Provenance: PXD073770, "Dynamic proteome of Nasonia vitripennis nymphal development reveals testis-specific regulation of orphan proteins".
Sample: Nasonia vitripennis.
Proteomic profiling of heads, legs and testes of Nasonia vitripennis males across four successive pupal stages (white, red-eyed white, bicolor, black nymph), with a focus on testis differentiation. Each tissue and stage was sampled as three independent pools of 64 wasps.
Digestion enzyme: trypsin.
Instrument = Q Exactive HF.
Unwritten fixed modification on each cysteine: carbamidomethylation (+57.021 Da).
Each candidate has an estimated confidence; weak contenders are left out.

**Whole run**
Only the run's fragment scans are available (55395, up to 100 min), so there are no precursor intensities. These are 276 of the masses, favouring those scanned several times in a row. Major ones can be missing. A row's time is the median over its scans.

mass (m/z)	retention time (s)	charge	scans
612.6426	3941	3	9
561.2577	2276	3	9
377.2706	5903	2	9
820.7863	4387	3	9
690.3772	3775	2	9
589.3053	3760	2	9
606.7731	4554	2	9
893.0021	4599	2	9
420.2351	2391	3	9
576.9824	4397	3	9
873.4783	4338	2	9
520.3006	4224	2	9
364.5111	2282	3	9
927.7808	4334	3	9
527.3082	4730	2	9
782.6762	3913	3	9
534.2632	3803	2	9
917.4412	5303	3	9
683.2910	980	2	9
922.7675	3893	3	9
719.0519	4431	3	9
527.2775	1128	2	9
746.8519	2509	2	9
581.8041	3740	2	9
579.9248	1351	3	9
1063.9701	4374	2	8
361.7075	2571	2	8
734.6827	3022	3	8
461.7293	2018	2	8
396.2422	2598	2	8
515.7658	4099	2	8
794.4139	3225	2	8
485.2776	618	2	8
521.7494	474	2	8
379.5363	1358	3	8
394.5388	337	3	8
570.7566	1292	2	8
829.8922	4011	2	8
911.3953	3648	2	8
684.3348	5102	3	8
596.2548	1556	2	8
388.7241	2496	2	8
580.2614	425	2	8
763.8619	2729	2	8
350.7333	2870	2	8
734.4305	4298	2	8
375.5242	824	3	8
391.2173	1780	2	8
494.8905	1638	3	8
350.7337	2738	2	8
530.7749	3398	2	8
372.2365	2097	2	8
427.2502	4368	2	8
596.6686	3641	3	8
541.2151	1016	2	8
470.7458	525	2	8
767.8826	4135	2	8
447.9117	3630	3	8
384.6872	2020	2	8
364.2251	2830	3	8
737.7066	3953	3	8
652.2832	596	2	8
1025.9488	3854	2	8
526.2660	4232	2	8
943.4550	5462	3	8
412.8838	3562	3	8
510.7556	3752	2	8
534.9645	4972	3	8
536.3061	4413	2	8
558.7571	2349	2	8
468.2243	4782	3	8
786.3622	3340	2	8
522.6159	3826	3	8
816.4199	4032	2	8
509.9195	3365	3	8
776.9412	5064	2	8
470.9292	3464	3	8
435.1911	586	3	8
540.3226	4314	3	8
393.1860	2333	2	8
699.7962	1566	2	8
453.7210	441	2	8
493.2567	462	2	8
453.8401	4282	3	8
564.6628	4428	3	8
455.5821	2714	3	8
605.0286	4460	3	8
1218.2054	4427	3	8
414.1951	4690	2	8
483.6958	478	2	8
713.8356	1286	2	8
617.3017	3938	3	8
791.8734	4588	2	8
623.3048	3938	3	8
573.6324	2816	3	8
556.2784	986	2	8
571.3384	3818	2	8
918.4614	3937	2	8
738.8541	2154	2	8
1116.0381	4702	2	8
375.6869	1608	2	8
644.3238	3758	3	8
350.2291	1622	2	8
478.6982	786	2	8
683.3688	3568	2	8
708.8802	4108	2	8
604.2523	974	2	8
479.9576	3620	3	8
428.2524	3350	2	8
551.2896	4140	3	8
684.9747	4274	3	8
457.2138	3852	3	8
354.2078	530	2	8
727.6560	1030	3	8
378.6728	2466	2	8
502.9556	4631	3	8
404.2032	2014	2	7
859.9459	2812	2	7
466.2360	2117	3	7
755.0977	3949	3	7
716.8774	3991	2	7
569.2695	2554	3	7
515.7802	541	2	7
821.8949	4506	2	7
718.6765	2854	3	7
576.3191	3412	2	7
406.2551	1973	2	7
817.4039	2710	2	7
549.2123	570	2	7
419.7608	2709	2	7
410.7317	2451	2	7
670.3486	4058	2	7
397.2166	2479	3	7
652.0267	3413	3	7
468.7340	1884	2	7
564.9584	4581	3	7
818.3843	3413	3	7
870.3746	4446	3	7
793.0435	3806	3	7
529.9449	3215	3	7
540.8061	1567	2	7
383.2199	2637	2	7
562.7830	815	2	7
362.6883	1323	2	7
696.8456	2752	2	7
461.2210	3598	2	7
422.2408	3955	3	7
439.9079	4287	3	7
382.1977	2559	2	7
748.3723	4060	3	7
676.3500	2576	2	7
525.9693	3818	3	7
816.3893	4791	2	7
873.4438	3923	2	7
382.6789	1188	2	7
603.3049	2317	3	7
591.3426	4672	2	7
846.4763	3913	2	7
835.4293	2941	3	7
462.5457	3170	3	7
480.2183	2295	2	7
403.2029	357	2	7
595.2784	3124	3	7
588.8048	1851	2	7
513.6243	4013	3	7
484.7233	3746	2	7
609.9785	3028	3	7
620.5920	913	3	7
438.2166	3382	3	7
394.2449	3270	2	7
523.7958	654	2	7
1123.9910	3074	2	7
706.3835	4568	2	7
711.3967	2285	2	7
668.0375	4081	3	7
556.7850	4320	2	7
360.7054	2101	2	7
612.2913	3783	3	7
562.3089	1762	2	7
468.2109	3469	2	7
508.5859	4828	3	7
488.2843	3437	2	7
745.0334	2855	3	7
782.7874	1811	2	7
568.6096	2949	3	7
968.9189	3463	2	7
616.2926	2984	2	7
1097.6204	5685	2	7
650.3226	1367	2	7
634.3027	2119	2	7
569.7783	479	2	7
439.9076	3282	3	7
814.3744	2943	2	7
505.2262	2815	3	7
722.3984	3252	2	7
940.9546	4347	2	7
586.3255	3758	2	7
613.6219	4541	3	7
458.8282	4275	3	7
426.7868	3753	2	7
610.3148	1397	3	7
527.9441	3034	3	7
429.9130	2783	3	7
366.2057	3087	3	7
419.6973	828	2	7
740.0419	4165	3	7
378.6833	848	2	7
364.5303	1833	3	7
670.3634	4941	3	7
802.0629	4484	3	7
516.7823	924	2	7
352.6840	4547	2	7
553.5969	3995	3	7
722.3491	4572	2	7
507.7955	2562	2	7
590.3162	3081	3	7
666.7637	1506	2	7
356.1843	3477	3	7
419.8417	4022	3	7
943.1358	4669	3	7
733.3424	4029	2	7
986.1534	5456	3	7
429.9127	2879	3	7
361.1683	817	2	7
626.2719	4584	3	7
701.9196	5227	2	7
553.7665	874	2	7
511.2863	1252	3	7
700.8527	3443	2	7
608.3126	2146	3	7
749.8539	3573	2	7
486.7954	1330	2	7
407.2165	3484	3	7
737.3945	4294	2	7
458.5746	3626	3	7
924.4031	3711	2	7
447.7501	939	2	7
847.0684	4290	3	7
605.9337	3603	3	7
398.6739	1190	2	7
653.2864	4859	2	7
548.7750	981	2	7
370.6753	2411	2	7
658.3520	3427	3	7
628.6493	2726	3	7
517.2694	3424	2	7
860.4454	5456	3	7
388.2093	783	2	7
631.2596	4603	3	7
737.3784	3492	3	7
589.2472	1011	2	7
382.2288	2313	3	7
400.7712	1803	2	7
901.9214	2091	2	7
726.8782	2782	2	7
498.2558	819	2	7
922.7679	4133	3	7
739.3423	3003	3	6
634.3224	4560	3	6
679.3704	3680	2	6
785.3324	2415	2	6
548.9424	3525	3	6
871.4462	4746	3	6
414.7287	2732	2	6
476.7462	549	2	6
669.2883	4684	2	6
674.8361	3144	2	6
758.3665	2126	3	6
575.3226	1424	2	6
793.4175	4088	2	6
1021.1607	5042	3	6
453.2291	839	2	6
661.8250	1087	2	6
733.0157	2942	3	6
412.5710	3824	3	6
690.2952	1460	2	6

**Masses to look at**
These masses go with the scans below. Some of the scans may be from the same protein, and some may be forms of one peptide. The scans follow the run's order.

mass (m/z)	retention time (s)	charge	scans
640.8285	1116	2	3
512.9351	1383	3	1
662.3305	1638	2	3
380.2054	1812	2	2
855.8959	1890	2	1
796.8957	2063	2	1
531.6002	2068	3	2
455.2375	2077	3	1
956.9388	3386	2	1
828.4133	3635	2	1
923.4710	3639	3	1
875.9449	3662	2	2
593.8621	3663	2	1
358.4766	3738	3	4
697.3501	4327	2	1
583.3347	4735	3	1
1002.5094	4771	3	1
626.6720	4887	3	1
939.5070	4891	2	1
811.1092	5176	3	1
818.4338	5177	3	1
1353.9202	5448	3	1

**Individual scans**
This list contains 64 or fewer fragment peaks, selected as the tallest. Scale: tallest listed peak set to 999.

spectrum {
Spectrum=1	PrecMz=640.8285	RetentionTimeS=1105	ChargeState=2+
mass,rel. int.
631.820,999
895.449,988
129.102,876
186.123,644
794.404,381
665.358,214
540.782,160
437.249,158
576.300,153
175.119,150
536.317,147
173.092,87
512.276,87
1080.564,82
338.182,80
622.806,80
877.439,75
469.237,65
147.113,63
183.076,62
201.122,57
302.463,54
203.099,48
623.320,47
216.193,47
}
Likeliest peptide: EAGKTEEVVYR
Confidence: 99%
What each peak is:
y(1)	175.119
y(2)	338.182
y(3)	437.249
y(4)	536.317
y(5)	665.358
y(6)	794.404
y(7)	895.449
y(8) 2+	512.276
y(9)	1080.564
y(9) 2+	540.782
y(10) 2+	576.300
y(7)-H2O	877.439
b(2)-H2O	183.076
b(5)-H2O	469.237
a(2)	173.092
precursor-H2O 2+	631.820
internal GK	186.123

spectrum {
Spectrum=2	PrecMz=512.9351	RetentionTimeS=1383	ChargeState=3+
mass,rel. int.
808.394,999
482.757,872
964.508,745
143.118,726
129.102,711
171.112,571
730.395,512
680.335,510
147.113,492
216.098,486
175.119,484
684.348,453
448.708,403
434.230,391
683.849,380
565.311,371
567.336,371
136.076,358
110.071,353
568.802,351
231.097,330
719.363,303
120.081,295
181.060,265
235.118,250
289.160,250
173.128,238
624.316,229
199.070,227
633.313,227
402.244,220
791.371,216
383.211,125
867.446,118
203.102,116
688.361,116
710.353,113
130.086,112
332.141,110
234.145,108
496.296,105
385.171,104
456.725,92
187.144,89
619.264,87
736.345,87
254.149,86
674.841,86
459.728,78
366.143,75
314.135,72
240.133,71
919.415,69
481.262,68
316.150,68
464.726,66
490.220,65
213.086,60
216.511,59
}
Likeliest peptide: VATETAPHYALAHR
Confidence: 99%
What each peak is:
y(1)	175.119
y(3)	383.211
y(4)	496.296
y(5)	567.336
y(6)	730.395
y(7)	867.446
y(7) 2+	434.230
y(8)	964.508
y(8) 2+	482.757
y(10) 2+	568.802
y(11) 2+	633.313
y(12) 2+	683.849
y(13) 2+	719.363
b(2)	171.112
y(11)-H2O 2+	624.316
y(12)-H2O 2+	674.841
y(13)-H2O 2+	710.353
b(3)-H2O	254.149
a(2)	143.118
internal TE-CO	203.102
internal TE-H2O	213.086
internal TE	231.097
internal PH	235.118
internal TET-H2O	314.135
internal TET	332.141
imm(H)	110.071
imm(Y)	136.076
y(12) 2+ 13C	684.348

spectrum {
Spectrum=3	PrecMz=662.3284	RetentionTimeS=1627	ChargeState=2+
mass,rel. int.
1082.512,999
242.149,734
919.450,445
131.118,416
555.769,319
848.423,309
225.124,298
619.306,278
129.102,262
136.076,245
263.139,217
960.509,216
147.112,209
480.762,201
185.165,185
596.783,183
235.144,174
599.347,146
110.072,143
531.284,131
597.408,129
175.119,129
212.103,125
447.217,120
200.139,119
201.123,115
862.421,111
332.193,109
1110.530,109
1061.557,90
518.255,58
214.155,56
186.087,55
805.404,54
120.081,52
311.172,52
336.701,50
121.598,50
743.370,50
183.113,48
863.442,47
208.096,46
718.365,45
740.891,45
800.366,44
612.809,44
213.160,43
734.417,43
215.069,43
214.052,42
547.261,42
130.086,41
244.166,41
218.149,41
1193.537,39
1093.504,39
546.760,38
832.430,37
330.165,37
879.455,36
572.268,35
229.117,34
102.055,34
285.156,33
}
Likeliest peptide: IQYGGSVTADNAK
Confidence: 99%
What each peak is:
y(1)	147.112
y(2)	218.149
y(3)	332.193
y(4)	447.217
y(5)	518.255
y(6)	619.306
y(7)	718.365
y(8)	805.404
y(9)	862.421
y(10)	919.450
y(11)	1082.512
b(2)	242.149
y(1)-H2O	129.102
y(1)-NH3	130.086
y(2)-H2O	200.139
y(2)-NH3	201.123
y(12)-NH3	1193.537
y(12)-H2O 2+	596.783
b(2)-NH3	225.124
a(2)	214.155
internal NA	186.087
imm(Y)	136.076

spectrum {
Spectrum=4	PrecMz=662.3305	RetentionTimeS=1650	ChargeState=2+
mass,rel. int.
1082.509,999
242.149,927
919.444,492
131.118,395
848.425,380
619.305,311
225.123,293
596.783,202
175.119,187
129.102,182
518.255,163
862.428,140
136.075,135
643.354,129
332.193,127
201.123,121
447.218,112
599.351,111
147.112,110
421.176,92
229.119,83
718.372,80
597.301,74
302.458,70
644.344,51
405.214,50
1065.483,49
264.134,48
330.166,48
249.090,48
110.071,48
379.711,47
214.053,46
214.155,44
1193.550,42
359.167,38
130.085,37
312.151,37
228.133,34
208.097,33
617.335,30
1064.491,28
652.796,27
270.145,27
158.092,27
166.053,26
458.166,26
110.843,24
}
Same precursor as scan 3 and at about the same time. Shared peaks include scan 3's y(3), y(4), y(5), y(6), y(7), y(9), y(10) and y(11).
Likeliest peptide: IQYGGSVTADNAK
Confidence: 99%
What each peak is:
y(1)	147.112
y(3)	332.193
y(4)	447.218
y(5)	518.255
y(6)	619.305
y(7)	718.372
y(9)	862.428
y(10)	919.444
y(11)	1082.509
b(2)	242.149
b(3)	405.214
y(1)-H2O	129.102
y(1)-NH3	130.085
y(2)-NH3	201.123
y(11)-H2O	1064.491
y(11)-NH3	1065.483
y(12)-NH3	1193.550
y(12)-H2O 2+	596.783
b(2)-NH3	225.123
a(2)	214.155
imm(Y)	136.075

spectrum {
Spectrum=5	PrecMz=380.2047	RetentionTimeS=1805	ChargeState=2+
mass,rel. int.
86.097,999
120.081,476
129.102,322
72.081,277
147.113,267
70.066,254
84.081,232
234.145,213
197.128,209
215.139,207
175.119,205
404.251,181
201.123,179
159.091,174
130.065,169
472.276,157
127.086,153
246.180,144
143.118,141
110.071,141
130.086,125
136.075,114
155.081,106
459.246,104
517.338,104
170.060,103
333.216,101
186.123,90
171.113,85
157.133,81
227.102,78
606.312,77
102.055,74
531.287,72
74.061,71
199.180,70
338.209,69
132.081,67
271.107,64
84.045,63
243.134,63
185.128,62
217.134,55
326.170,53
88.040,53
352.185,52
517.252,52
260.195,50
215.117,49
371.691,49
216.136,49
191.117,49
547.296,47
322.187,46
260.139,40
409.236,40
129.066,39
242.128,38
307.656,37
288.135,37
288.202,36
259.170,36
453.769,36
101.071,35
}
Likeliest peptide: none found

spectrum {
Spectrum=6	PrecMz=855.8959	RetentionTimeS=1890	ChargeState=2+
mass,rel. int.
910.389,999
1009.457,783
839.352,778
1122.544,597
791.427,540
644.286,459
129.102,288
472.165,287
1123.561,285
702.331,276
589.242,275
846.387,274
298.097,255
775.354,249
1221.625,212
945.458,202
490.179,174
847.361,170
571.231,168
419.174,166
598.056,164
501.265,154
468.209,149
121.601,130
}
Likeliest peptide: SGESEVIVAGGQESM[Oxidation]SK
Confidence: 90%
What each peak is:
y(4)	468.209
y(8)	839.352
y(9)	910.389
y(10)	1009.457
y(11)	1122.544
y(12)	1221.625
b(5)	490.179
b(6)	589.242
b(7)	702.331
y(1)-H2O	129.102
y(9)-CH4SO	846.387
y(10)-CH4SO	945.458
y(15)-NH3 2+	775.354
b(5)-H2O	472.165
b(6)-H2O	571.231

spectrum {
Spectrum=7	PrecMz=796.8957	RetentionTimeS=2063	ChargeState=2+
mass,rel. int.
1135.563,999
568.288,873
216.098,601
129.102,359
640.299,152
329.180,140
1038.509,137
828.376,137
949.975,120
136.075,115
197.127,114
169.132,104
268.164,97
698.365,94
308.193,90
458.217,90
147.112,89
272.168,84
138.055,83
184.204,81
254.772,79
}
Likeliest peptide: SQLEPPISTPHCAR
Confidence: 90%
What each peak is:
y(5)	640.299
y(7)	828.376
y(9)	1038.509
y(10)	1135.563
y(10) 2+	568.288
b(2)	216.098
b(3)	329.180
b(4)	458.217
internal PPI	308.193

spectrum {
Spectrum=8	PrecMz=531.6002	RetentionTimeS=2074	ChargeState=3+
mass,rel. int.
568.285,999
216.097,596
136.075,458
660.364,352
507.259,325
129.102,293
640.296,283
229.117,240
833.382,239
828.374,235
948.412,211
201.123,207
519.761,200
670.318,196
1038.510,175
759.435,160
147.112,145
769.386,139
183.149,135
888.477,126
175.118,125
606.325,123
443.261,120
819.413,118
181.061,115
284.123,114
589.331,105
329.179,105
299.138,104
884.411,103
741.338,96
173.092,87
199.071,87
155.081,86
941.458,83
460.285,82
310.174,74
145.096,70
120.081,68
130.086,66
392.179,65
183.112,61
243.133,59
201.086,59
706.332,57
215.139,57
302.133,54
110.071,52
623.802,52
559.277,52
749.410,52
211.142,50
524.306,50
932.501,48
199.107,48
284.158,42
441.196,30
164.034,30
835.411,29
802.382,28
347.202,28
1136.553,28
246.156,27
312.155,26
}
Same neutral mass as scan 7, in a different charge state and at about the same time. Recurring here: that scan's b(2), b(3), y(5), y(7), y(9) and y(10) 2+.
Likeliest peptide: SQLEPPISTPHCAR
Confidence: 99%
What each peak is:
y(1)	175.118
y(2)	246.156
y(5)	640.296
y(6)	741.338
y(7)	828.374
y(8)	941.458
y(9)	1038.510
y(9) 2+	519.761
y(10) 2+	568.285
b(2)	216.097
b(3)	329.179
y(10)-H2O 2+	559.277
y(11)-H2O 2+	623.802
b(2)-NH3	199.071
b(3)-NH3	312.155
b(4)-NH3	441.196
b(8)-NH3	835.411
imm(H)	110.071

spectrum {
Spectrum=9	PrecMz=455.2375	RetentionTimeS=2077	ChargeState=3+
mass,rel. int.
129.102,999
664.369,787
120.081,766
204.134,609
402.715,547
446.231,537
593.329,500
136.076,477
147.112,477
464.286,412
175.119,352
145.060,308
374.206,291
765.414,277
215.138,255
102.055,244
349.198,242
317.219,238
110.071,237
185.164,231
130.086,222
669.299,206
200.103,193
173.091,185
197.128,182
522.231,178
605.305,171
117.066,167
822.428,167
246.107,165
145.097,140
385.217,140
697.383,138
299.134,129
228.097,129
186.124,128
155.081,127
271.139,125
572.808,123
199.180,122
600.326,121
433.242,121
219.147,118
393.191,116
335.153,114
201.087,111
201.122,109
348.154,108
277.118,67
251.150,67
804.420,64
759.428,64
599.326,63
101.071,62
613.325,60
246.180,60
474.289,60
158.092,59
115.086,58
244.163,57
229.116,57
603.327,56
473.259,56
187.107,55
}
Likeliest peptide: TGRTGHWLNHGK
Confidence: 75%
Lower-ranked matches: AQTATPGGDTIFGK (confidence 10%); none of these (confidence 15%)
Different peptides fit this precursor.
What each peak is (first sequence):
y(1)	147.112
y(2)	204.134
y(7) 2+	446.231
b(3) 2+	158.092
y(1)-H2O	129.102
y(1)-NH3	130.086
y(2)-H2O	186.124
y(2)-NH3	187.107
b(4)-NH3 2+	200.103
imm(H)	110.071
Another precursor seems to contribute: SGTAEFLGK, 2+, precursor 455.24. Ions: b(2) 145.060, b(3) 246.107, y(3) 317.219, y(4) 464.286, y(5) 593.329, y(6) 664.369, y(7) 765.414, y(8) 822.428

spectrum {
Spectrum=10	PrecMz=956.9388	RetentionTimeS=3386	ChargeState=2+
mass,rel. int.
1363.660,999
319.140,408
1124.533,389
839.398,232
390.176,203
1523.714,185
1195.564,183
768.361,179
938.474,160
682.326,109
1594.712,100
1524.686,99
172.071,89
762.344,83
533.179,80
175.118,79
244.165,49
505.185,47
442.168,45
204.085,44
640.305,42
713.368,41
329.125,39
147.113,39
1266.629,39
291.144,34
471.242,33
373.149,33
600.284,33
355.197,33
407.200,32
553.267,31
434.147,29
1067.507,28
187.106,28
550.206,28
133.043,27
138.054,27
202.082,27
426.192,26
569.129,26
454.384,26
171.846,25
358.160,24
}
Likeliest peptide: NGFACPAAGEVAGASGSFSR
Confidence: 99%
What each peak is:
y(1)	175.118
y(5)	553.267
y(6)	640.305
y(8)	768.361
y(9)	839.398
y(10)	938.474
y(11)	1067.507
y(12)	1124.533
y(13)	1195.564
y(15)	1363.660
y(15) 2+	682.326
y(16) 2+	762.344
y(17)	1594.712
b(2)	172.071
b(3)	319.140
b(4)	390.176
b(5)	550.206
b(4)-NH3	373.149
b(5)-NH3	533.179
a(3)	291.144
internal ACP	329.125
imm(C(cam))	133.043

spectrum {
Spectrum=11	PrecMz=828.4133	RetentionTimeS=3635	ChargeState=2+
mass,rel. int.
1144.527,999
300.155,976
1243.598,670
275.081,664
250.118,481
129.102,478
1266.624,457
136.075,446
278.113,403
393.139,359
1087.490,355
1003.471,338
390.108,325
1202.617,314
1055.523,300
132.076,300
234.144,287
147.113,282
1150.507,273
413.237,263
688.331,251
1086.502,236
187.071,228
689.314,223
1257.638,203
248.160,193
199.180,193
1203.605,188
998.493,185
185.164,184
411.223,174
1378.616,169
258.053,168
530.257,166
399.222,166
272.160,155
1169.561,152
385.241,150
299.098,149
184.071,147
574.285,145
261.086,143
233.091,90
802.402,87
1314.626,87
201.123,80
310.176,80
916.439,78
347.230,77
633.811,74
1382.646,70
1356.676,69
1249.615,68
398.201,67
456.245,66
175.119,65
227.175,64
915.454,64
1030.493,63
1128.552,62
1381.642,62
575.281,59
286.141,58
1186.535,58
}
Likeliest peptide: GEIIVGGDNISAGYYK
Confidence: 90%
What each peak is:
y(1)	147.113
y(2)	310.176
y(4)	530.257
y(6)	688.331
y(8)	915.454
y(9)	1030.493
y(10)	1087.490
y(11)	1144.527
y(12)	1243.598
y(13)	1356.676
b(2)	187.071
b(3)	300.155
b(4)	413.237
b(11)	1055.523
y(1)-H2O	129.102
a(3)	272.160
a(4)	385.241
imm(Y)	136.075
Another precursor seems to contribute: NYDIM[Oxidation]SNIDYYTK, 2+, precursor 828.37. Ions: y(2) 248.160, b(2) 278.113, b(3) 393.139, y(3) 411.223, y(4) 574.285, y(5) 689.314, y(6) 802.402, y(7) 916.439, y(8) 1003.471, y(9) 1150.507, y(11) 1378.616

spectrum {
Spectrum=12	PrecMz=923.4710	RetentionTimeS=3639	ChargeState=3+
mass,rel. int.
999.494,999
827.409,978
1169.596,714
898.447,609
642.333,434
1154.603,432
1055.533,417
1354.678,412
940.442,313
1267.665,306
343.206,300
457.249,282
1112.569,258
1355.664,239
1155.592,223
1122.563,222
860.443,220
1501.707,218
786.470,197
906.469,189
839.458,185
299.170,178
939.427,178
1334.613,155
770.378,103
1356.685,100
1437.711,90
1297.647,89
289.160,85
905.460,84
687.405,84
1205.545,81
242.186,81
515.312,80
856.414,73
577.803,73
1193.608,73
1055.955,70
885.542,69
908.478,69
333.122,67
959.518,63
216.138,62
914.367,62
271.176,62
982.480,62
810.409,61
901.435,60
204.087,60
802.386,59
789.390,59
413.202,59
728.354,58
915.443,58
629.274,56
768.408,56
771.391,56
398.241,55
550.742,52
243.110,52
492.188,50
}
Likeliest peptide: ANLKPTDVSEVIM[Oxidation]GQGLTAGQGQNPAR
Confidence: 99%
What each peak is:
y(3)	343.206
y(4)	457.249
y(6)	642.333
y(7)	770.378
y(8)	827.409
y(9)	898.447
y(10)	999.494
y(11)	1112.569
y(12)	1169.596
y(13)	1297.647
y(14)	1354.678
y(15)	1501.707
b(3)	299.170
b(8)	839.458
b(10)	1055.533
b(11)	1154.603
b(11) 2+	577.803
b(12)	1267.665
y(10)-NH3	982.480
y(15)-CH4SO	1437.711
b(9)-H2O	908.478
a(3)	271.176
internal LK	242.186
internal QN	243.110
internal M[Oxidation]GQ	333.122
internal PTDV	413.202
internal PTDVSE	629.274

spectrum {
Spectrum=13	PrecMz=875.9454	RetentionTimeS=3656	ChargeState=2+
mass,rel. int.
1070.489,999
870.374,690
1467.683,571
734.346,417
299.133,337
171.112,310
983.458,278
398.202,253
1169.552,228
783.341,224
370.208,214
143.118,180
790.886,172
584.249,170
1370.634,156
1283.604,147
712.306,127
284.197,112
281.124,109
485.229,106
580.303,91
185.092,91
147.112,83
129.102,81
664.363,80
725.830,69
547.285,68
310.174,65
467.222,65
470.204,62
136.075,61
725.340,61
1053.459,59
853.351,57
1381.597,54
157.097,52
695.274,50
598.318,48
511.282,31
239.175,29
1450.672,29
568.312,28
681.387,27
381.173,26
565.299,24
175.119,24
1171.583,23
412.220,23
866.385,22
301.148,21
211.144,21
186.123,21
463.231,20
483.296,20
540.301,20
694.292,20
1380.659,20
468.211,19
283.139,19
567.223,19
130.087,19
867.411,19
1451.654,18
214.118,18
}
Likeliest peptide: GILPSNVSISAQNCYK
Confidence: 99%
What each peak is:
y(1)	147.112
y(2)	310.174
y(3)	470.204
y(4)	584.249
y(5)	712.306
y(6)	783.341
y(7)	870.374
y(8)	983.458
y(9)	1070.489
y(10)	1169.552
y(11)	1283.604
y(12)	1370.634
y(13)	1467.683
y(13) 2+	734.346
y(14) 2+	790.886
b(2)	171.112
b(3)	284.197
b(7)	681.387
y(1)-H2O	129.102
y(1)-NH3	130.087
y(4)-NH3	567.223
y(5)-NH3	695.274
y(7)-NH3	853.351
y(9)-NH3	1053.459
y(13)-H2O 2+	725.340
y(13)-NH3 2+	725.830
b(6)-NH3	565.299
b(7)-NH3	664.363
a(2)	143.118
internal PS-CO	157.097
internal PS	185.092
internal NV-CO	186.123
internal LP	211.144
internal NV	214.118
internal PSN-H2O	281.124
internal SNV-H2O	283.139
internal PSN	299.133
internal SNV	301.148
internal PSNV	398.202
internal LPSN	412.220
internal PSNVSI	598.318
imm(Y)	136.075

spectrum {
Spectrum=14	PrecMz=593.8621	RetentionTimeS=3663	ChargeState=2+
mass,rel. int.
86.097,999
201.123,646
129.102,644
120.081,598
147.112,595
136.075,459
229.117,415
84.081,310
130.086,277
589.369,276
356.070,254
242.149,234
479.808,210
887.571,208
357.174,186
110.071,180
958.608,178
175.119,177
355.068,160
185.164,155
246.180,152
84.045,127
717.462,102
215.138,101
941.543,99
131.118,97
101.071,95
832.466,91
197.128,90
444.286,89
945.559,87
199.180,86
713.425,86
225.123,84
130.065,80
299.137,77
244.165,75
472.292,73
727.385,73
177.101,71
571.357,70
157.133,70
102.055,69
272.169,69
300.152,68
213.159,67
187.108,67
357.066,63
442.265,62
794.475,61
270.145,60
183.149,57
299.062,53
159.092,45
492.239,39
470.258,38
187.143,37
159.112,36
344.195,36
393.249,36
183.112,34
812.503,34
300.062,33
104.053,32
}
Likeliest peptide: DLAGLKPVFVK
Confidence: 99%
What each peak is:
y(1)	147.112
y(2)	246.180
y(3)	393.249
y(5)	589.369
y(6)	717.462
y(8)	887.571
y(8) 2+	444.286
y(9)	958.608
y(9) 2+	479.808
b(2)	229.117
b(3)	300.152
b(4)	357.174
b(5)	470.258
b(8)	794.475
b(9)	941.543
y(1)-H2O	129.102
y(1)-NH3	130.086
a(2)	201.123
a(5)	442.265
internal PV	197.128
internal LAG	242.149
internal PVF	344.195
internal KPVF	472.292
imm(K-NH3)	84.081
imm(L/I)	86.097
imm(F)	120.081

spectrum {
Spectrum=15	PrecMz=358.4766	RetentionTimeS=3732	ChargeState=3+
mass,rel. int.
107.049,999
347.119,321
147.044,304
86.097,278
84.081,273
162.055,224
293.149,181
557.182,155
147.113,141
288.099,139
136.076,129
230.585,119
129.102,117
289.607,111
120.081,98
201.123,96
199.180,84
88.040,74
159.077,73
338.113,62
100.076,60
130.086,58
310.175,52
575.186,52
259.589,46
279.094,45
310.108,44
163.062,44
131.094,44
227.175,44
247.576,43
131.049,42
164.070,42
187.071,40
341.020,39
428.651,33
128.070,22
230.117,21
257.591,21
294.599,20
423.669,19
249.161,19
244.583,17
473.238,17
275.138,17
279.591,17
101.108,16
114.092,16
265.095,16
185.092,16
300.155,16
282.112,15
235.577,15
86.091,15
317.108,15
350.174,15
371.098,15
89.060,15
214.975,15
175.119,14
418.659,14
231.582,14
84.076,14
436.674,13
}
Likeliest peptide: no peptide assigned

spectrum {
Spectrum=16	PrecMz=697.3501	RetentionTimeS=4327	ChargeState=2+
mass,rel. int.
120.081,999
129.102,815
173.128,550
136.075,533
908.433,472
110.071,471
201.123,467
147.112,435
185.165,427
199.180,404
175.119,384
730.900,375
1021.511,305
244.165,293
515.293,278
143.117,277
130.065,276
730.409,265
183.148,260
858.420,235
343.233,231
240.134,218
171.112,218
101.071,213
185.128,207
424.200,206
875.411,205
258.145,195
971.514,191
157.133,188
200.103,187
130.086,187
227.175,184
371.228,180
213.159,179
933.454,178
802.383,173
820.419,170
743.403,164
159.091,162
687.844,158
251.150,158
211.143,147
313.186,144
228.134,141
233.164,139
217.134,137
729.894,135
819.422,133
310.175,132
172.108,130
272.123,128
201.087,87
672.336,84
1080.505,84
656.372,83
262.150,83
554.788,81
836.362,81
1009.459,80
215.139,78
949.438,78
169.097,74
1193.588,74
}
Likeliest peptide: QAIFNFAYQYK with an M+1 precursor
Confidence: 70%
Lower-ranked matches: none of these (confidence 30%)
What each peak is:
y(1)	147.112
y(2)	310.175
y(5)	672.336
y(7)	933.454
y(8)	1080.505
y(9)	1193.588
b(2)	200.103
b(3)	313.186
y(1)-H2O	129.102
y(1)-NH3	130.086
y(6)-NH3	802.383
a(1)	101.071
a(2)	172.108
precursor-H2O 2+	687.844
imm(F)	120.081
imm(Y)	136.075

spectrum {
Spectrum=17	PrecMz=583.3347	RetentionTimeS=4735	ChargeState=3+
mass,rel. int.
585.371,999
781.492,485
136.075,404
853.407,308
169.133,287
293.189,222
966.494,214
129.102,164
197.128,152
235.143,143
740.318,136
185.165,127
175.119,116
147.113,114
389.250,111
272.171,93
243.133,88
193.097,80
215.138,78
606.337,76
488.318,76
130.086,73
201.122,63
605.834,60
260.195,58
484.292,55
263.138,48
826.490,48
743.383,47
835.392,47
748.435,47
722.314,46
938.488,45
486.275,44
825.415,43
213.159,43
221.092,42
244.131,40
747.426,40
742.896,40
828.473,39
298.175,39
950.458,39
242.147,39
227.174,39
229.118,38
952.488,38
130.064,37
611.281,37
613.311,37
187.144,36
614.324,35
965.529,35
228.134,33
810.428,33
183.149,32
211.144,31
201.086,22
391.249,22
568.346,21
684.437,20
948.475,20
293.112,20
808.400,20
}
Likeliest peptide: GYFDKEIIPVPVTIR with an M+1 precursor
Confidence: 99%
What each peak is:
y(1)	175.119
y(3)	389.250
y(4)	488.318
y(5)	585.371
y(5) 2+	293.189
y(6)	684.437
y(7)	781.492
y(7) 2+	391.249
b(2)	221.092
b(5)	611.281
b(6)	740.318
b(7)	853.407
b(8)	966.494
y(5)-NH3	568.346
b(6)-H2O	722.314
b(7)-H2O	835.392
b(8)-H2O	948.475
a(2)	193.097
a(7)	825.415
internal PV-CO	169.133
internal IP-CO	183.149
internal TI-CO	187.144
internal PV	197.128
internal VT	201.122
internal IP	211.144
internal TI	215.138
internal II	227.174
internal EI	243.133
internal PVT	298.175
imm(Y)	136.075

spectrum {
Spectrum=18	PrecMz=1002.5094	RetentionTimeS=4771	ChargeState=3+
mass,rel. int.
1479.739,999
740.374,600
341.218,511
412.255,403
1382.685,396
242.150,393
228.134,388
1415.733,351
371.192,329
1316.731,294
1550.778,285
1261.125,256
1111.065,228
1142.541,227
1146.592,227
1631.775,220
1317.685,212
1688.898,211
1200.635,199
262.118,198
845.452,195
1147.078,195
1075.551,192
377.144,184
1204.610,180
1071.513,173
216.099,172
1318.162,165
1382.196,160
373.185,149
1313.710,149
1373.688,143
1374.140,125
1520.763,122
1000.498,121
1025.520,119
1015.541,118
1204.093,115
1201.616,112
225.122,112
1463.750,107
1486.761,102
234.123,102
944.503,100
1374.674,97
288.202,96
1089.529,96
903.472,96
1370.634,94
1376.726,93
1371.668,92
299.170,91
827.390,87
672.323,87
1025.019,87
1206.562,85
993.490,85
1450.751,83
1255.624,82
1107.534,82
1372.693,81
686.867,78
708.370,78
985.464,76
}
Likeliest peptide: LQELNDAATNEIQNHLNAAVENSVAGIR with an M+1 precursor
Confidence: 98%
What each peak is:
y(2)	288.202
y(8)	845.452
y(9)	944.503
y(10)	1015.541
y(12)	1200.635
y(13)	1313.710
y(14)	1450.751
y(17) 2+	903.472
y(19) 2+	1025.019
y(20) 2+	1075.551
y(21) 2+	1111.065
y(22) 2+	1146.592
y(23) 2+	1204.093
y(24) 2+	1261.125
y(25) 2+	1317.685
y(26) 2+	1382.196
b(2)	242.150
b(3)	371.192
y(26)-NH3 2+	1373.688
b(2)-NH3	225.122
b(20)-H2O 2+	1071.513
internal VAG	228.134
internal LNA	299.170
internal VAGI	341.218
y(19) 2+ 13C	1025.520
y(26) 2+ 13C	1382.685

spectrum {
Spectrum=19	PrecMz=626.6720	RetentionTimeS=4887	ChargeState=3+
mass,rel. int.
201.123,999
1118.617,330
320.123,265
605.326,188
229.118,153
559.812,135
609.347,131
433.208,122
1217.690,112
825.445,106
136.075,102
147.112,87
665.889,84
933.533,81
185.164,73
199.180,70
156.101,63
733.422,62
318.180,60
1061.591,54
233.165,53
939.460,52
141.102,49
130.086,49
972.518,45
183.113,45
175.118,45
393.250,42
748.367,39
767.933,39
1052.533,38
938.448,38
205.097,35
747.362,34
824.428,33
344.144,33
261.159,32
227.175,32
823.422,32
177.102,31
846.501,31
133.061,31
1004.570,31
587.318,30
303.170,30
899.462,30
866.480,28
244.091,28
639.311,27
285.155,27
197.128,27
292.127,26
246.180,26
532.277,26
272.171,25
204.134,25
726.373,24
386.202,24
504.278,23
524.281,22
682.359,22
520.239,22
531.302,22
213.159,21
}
Likeliest peptide: DIDGFLVGGASLKPDFVK
Confidence: 99%
What each peak is:
y(1)	147.112
y(2)	246.180
y(3)	393.250
y(3) 2+	197.128
y(5)	605.326
y(5) 2+	303.170
y(6)	733.422
y(7)	846.501
y(8)	933.533
y(9)	1004.570
y(10)	1061.591
y(10) 2+	531.302
y(11)	1118.617
y(11) 2+	559.812
y(12)	1217.690
y(12) 2+	609.347
y(13) 2+	665.889
y(15) 2+	767.933
y(16) 2+	825.445
b(2)	229.118
b(3)	344.144
y(1)-NH3	130.086
y(5)-H2O	587.318
a(2)	201.123
internal GF-CO	177.102
internal LV-CO	185.164
internal GF	205.097
internal LV	213.159
internal FL-CO	233.165
internal FL	261.159
internal VGGA	285.155
internal GFL	318.180
internal DGF	320.123
internal IDGF	433.208

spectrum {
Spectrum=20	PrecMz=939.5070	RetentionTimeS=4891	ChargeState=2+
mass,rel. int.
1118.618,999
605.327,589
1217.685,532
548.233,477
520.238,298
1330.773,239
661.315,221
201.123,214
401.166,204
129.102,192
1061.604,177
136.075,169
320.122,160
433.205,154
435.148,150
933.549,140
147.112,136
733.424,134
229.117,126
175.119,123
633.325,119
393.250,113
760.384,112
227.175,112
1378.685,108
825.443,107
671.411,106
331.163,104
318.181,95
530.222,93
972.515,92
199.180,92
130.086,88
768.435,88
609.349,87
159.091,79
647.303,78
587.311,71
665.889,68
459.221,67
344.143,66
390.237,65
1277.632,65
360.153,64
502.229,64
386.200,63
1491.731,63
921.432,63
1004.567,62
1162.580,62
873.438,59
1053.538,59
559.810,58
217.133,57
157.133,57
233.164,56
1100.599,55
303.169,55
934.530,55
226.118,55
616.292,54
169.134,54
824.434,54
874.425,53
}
The same neutral mass as scan 19, at another charge and at about the same time. Recurring here: that scan's y(9), y(10), y(11), y(11) 2+, y(12), y(12) 2+, y(13) 2+ and y(16) 2+.
Likeliest peptide: DIDGFLVGGASLKPDFVK
Confidence: 99%
What each peak is:
y(1)	147.112
y(3)	393.250
y(5)	605.327
y(6)	733.424
y(8)	933.549
y(9)	1004.567
y(10)	1061.604
y(11)	1118.618
y(11) 2+	559.810
y(12)	1217.685
y(12) 2+	609.349
y(13)	1330.773
y(13) 2+	665.889
y(16) 2+	825.443
b(2)	229.117
b(3)	344.143
b(4)	401.166
b(5)	548.233
b(6)	661.315
b(7)	760.384
b(9)	874.425
y(1)-H2O	129.102
y(1)-NH3	130.086
y(5)-H2O	587.311
y(11)-H2O	1100.599
b(5)-H2O	530.222
a(2)	201.123
a(5)	520.238
a(6)	633.325
internal GFL	318.181
internal DGF	320.122
internal PDF	360.153
internal IDGF	433.205
internal PDFV	459.221

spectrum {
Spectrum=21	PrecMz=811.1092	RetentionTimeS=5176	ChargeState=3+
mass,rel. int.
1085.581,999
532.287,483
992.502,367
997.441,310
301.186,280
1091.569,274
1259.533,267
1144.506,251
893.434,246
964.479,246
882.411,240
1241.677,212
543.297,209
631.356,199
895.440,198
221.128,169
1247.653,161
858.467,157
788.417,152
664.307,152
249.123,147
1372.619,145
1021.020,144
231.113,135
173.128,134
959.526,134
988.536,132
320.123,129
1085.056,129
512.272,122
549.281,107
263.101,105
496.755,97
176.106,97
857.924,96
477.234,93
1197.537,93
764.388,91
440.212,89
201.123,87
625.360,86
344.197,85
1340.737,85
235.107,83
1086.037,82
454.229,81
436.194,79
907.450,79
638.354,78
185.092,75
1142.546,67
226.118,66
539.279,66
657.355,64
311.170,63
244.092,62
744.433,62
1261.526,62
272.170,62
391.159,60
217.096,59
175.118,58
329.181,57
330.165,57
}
Likeliest peptide: AGPLDPNVEVVVGVPSIYLTYTK
Confidence: 99%
What each peak is:
y(4)	512.272
y(5)	625.360
y(6)	788.417
y(8)	988.536
y(9)	1085.581
y(9) 2+	543.297
y(11)	1241.677
y(12)	1340.737
b(3)	226.118
b(5)	454.229
b(8)	764.388
b(9)	893.434
b(10)	992.502
b(11)	1091.569
b(13)	1247.653
internal PNV	311.170
internal LDPN	440.212
internal PNVEV	539.279
internal PNVEVV	638.354
Another precursor seems to contribute: FTLDFDAFDLCTR, 2+, precursor 810.87. Ions: y(1) 175.118, b(2) 249.123, y(3) 436.194, b(4) 477.234, y(4) 549.281, y(5) 664.307, y(7) 882.411, y(8) 997.441, y(9) 1144.506, y(10) 1259.533, y(11) 1372.619

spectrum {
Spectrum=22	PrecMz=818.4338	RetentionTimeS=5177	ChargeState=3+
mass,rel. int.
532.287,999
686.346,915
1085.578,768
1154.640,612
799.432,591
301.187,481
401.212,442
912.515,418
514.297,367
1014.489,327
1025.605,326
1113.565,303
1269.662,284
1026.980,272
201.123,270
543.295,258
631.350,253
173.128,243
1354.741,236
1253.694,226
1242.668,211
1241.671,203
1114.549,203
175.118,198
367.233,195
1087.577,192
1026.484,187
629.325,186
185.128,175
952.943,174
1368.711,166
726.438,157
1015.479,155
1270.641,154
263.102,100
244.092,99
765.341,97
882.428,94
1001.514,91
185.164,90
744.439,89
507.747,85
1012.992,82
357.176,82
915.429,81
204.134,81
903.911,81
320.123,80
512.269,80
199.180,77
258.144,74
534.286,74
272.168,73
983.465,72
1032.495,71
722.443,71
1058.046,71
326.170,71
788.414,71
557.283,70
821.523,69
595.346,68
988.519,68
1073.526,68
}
Likeliest peptide: AGPLDPNVEVVVGVPSIYLTYTK plus a sodium ion in place of a proton (+21.982 Da), site not determined
Confidence: 40%
Lower-ranked matches: none of these (confidence 60%)
What each peak is:
y(4)	512.269
y(6)	788.414
y(8)	988.519
y(9)	1085.578
y(9) 2+	543.295
y(11)	1241.671
y(19) 2+	1058.046
b(9)	915.429
b(10)	1014.489
b(11)	1113.565
b(13)	1269.662
b(14)	1368.711
y(9)-H2O 2+	534.286
y(11) 13C	1242.668

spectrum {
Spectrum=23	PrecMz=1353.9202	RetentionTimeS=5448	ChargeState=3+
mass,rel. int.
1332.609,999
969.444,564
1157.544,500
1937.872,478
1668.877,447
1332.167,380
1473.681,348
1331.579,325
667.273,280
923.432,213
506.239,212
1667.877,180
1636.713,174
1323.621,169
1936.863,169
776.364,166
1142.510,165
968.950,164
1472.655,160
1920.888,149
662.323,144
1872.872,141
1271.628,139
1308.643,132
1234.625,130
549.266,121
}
Likeliest peptide: unidentified

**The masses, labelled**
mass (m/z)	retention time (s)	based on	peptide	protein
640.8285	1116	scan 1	EAGKTEEVVYR	Triosephosphate isomerase (A0A7M7IUE0)
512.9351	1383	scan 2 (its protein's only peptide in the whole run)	VATETAPHYALAHR	Glutathione S-transferase theta-1 (A0A7M6UFV2) (rests on one peptide)
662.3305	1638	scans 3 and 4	IQYGGSVTADNAK	Triosephosphate isomerase (A0A7M7IUE0)
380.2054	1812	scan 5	no label	-
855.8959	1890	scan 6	SGESEVIVAGGQESM[Oxidation]SK	Uncharacterized protein (A0A7M7G7D5)
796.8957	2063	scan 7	SQLEPPISTPHCAR	Chitin-binding type-2 domain-containing protein (A0A7M7QKG8)
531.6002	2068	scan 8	SQLEPPISTPHCAR	Chitin-binding type-2 domain-containing protein (A0A7M7QKG8)
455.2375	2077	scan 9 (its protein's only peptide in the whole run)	TGRTGHWLNHGK (uncertain)	mRNA m(6)A methyltransferase (A0A7M7G7B1), if the peptide is right (rests on one peptide)
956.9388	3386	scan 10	NGFACPAAGEVAGASGSFSR	Chitin-binding type-2 domain-containing protein (A0A7M7QKG8)
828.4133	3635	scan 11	GEIIVGGDNISAGYYK	long-chain-fatty-acid--CoA ligase (A0A7M7H4A5)
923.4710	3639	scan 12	ANLKPTDVSEVIM[Oxidation]GQGLTAGQGQNPAR	Uncharacterized protein (A0A7M7G7D5)
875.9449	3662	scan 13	GILPSNVSISAQNCYK	Triosephosphate isomerase (A0A7M7IUE0)
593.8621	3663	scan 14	DLAGLKPVFVK	Uncharacterized protein (A0A7M7G7D5)
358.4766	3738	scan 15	no label	-
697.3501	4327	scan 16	QAIFNFAYQYK with an M+1 precursor (uncertain)	long-chain-fatty-acid--CoA ligase (A0A7M7H4A5), if the peptide is right
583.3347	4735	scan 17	GYFDKEIIPVPVTIR with an M+1 precursor	Uncharacterized protein (A0A7M7G7D5)
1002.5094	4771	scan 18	LQELNDAATNEIQNHLNAAVENSVAGIR with an M+1 precursor	Glycogen debranching enzyme (A0A7M7IZC2)
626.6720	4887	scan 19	DIDGFLVGGASLKPDFVK	Triosephosphate isomerase (A0A7M7IUE0)
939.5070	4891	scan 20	DIDGFLVGGASLKPDFVK	Triosephosphate isomerase (A0A7M7IUE0)
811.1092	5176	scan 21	AGPLDPNVEVVVGVPSIYLTYTK	Triosephosphate isomerase (A0A7M7IUE0)
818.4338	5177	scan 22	AGPLDPNVEVVVGVPSIYLTYTK with a sodium ion in place of a proton (+21.982 Da) (unlocalised) (only a guess)	Triosephosphate isomerase (A0A7M7IUE0), if the peptide is right
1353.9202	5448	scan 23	no label	-

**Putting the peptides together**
- Scans 1, 3, 4, 13, 19, 20 and 21: 5 peptides of Triosephosphate isomerase (100114064, A0A7M7IUE0). These scans cover residues 29-67, 134-144, 205-217 and 224-241 of its 247 residues. Scan 22 may belong here too.
- Scans 6, 12, 14 and 17: 4 peptides of Uncharacterized protein (100123392, A0A7M7G7D5). These scans cover residues 44-70, 107-123, 195-209 and 229-239 of its 394 residues.
- Scans 7, 8 and 10: 2 peptides of Chitin-binding type-2 domain-containing protein (A0A7M7QKG8). These scans cover residues 91-104 and 160-179 of its 278 residues.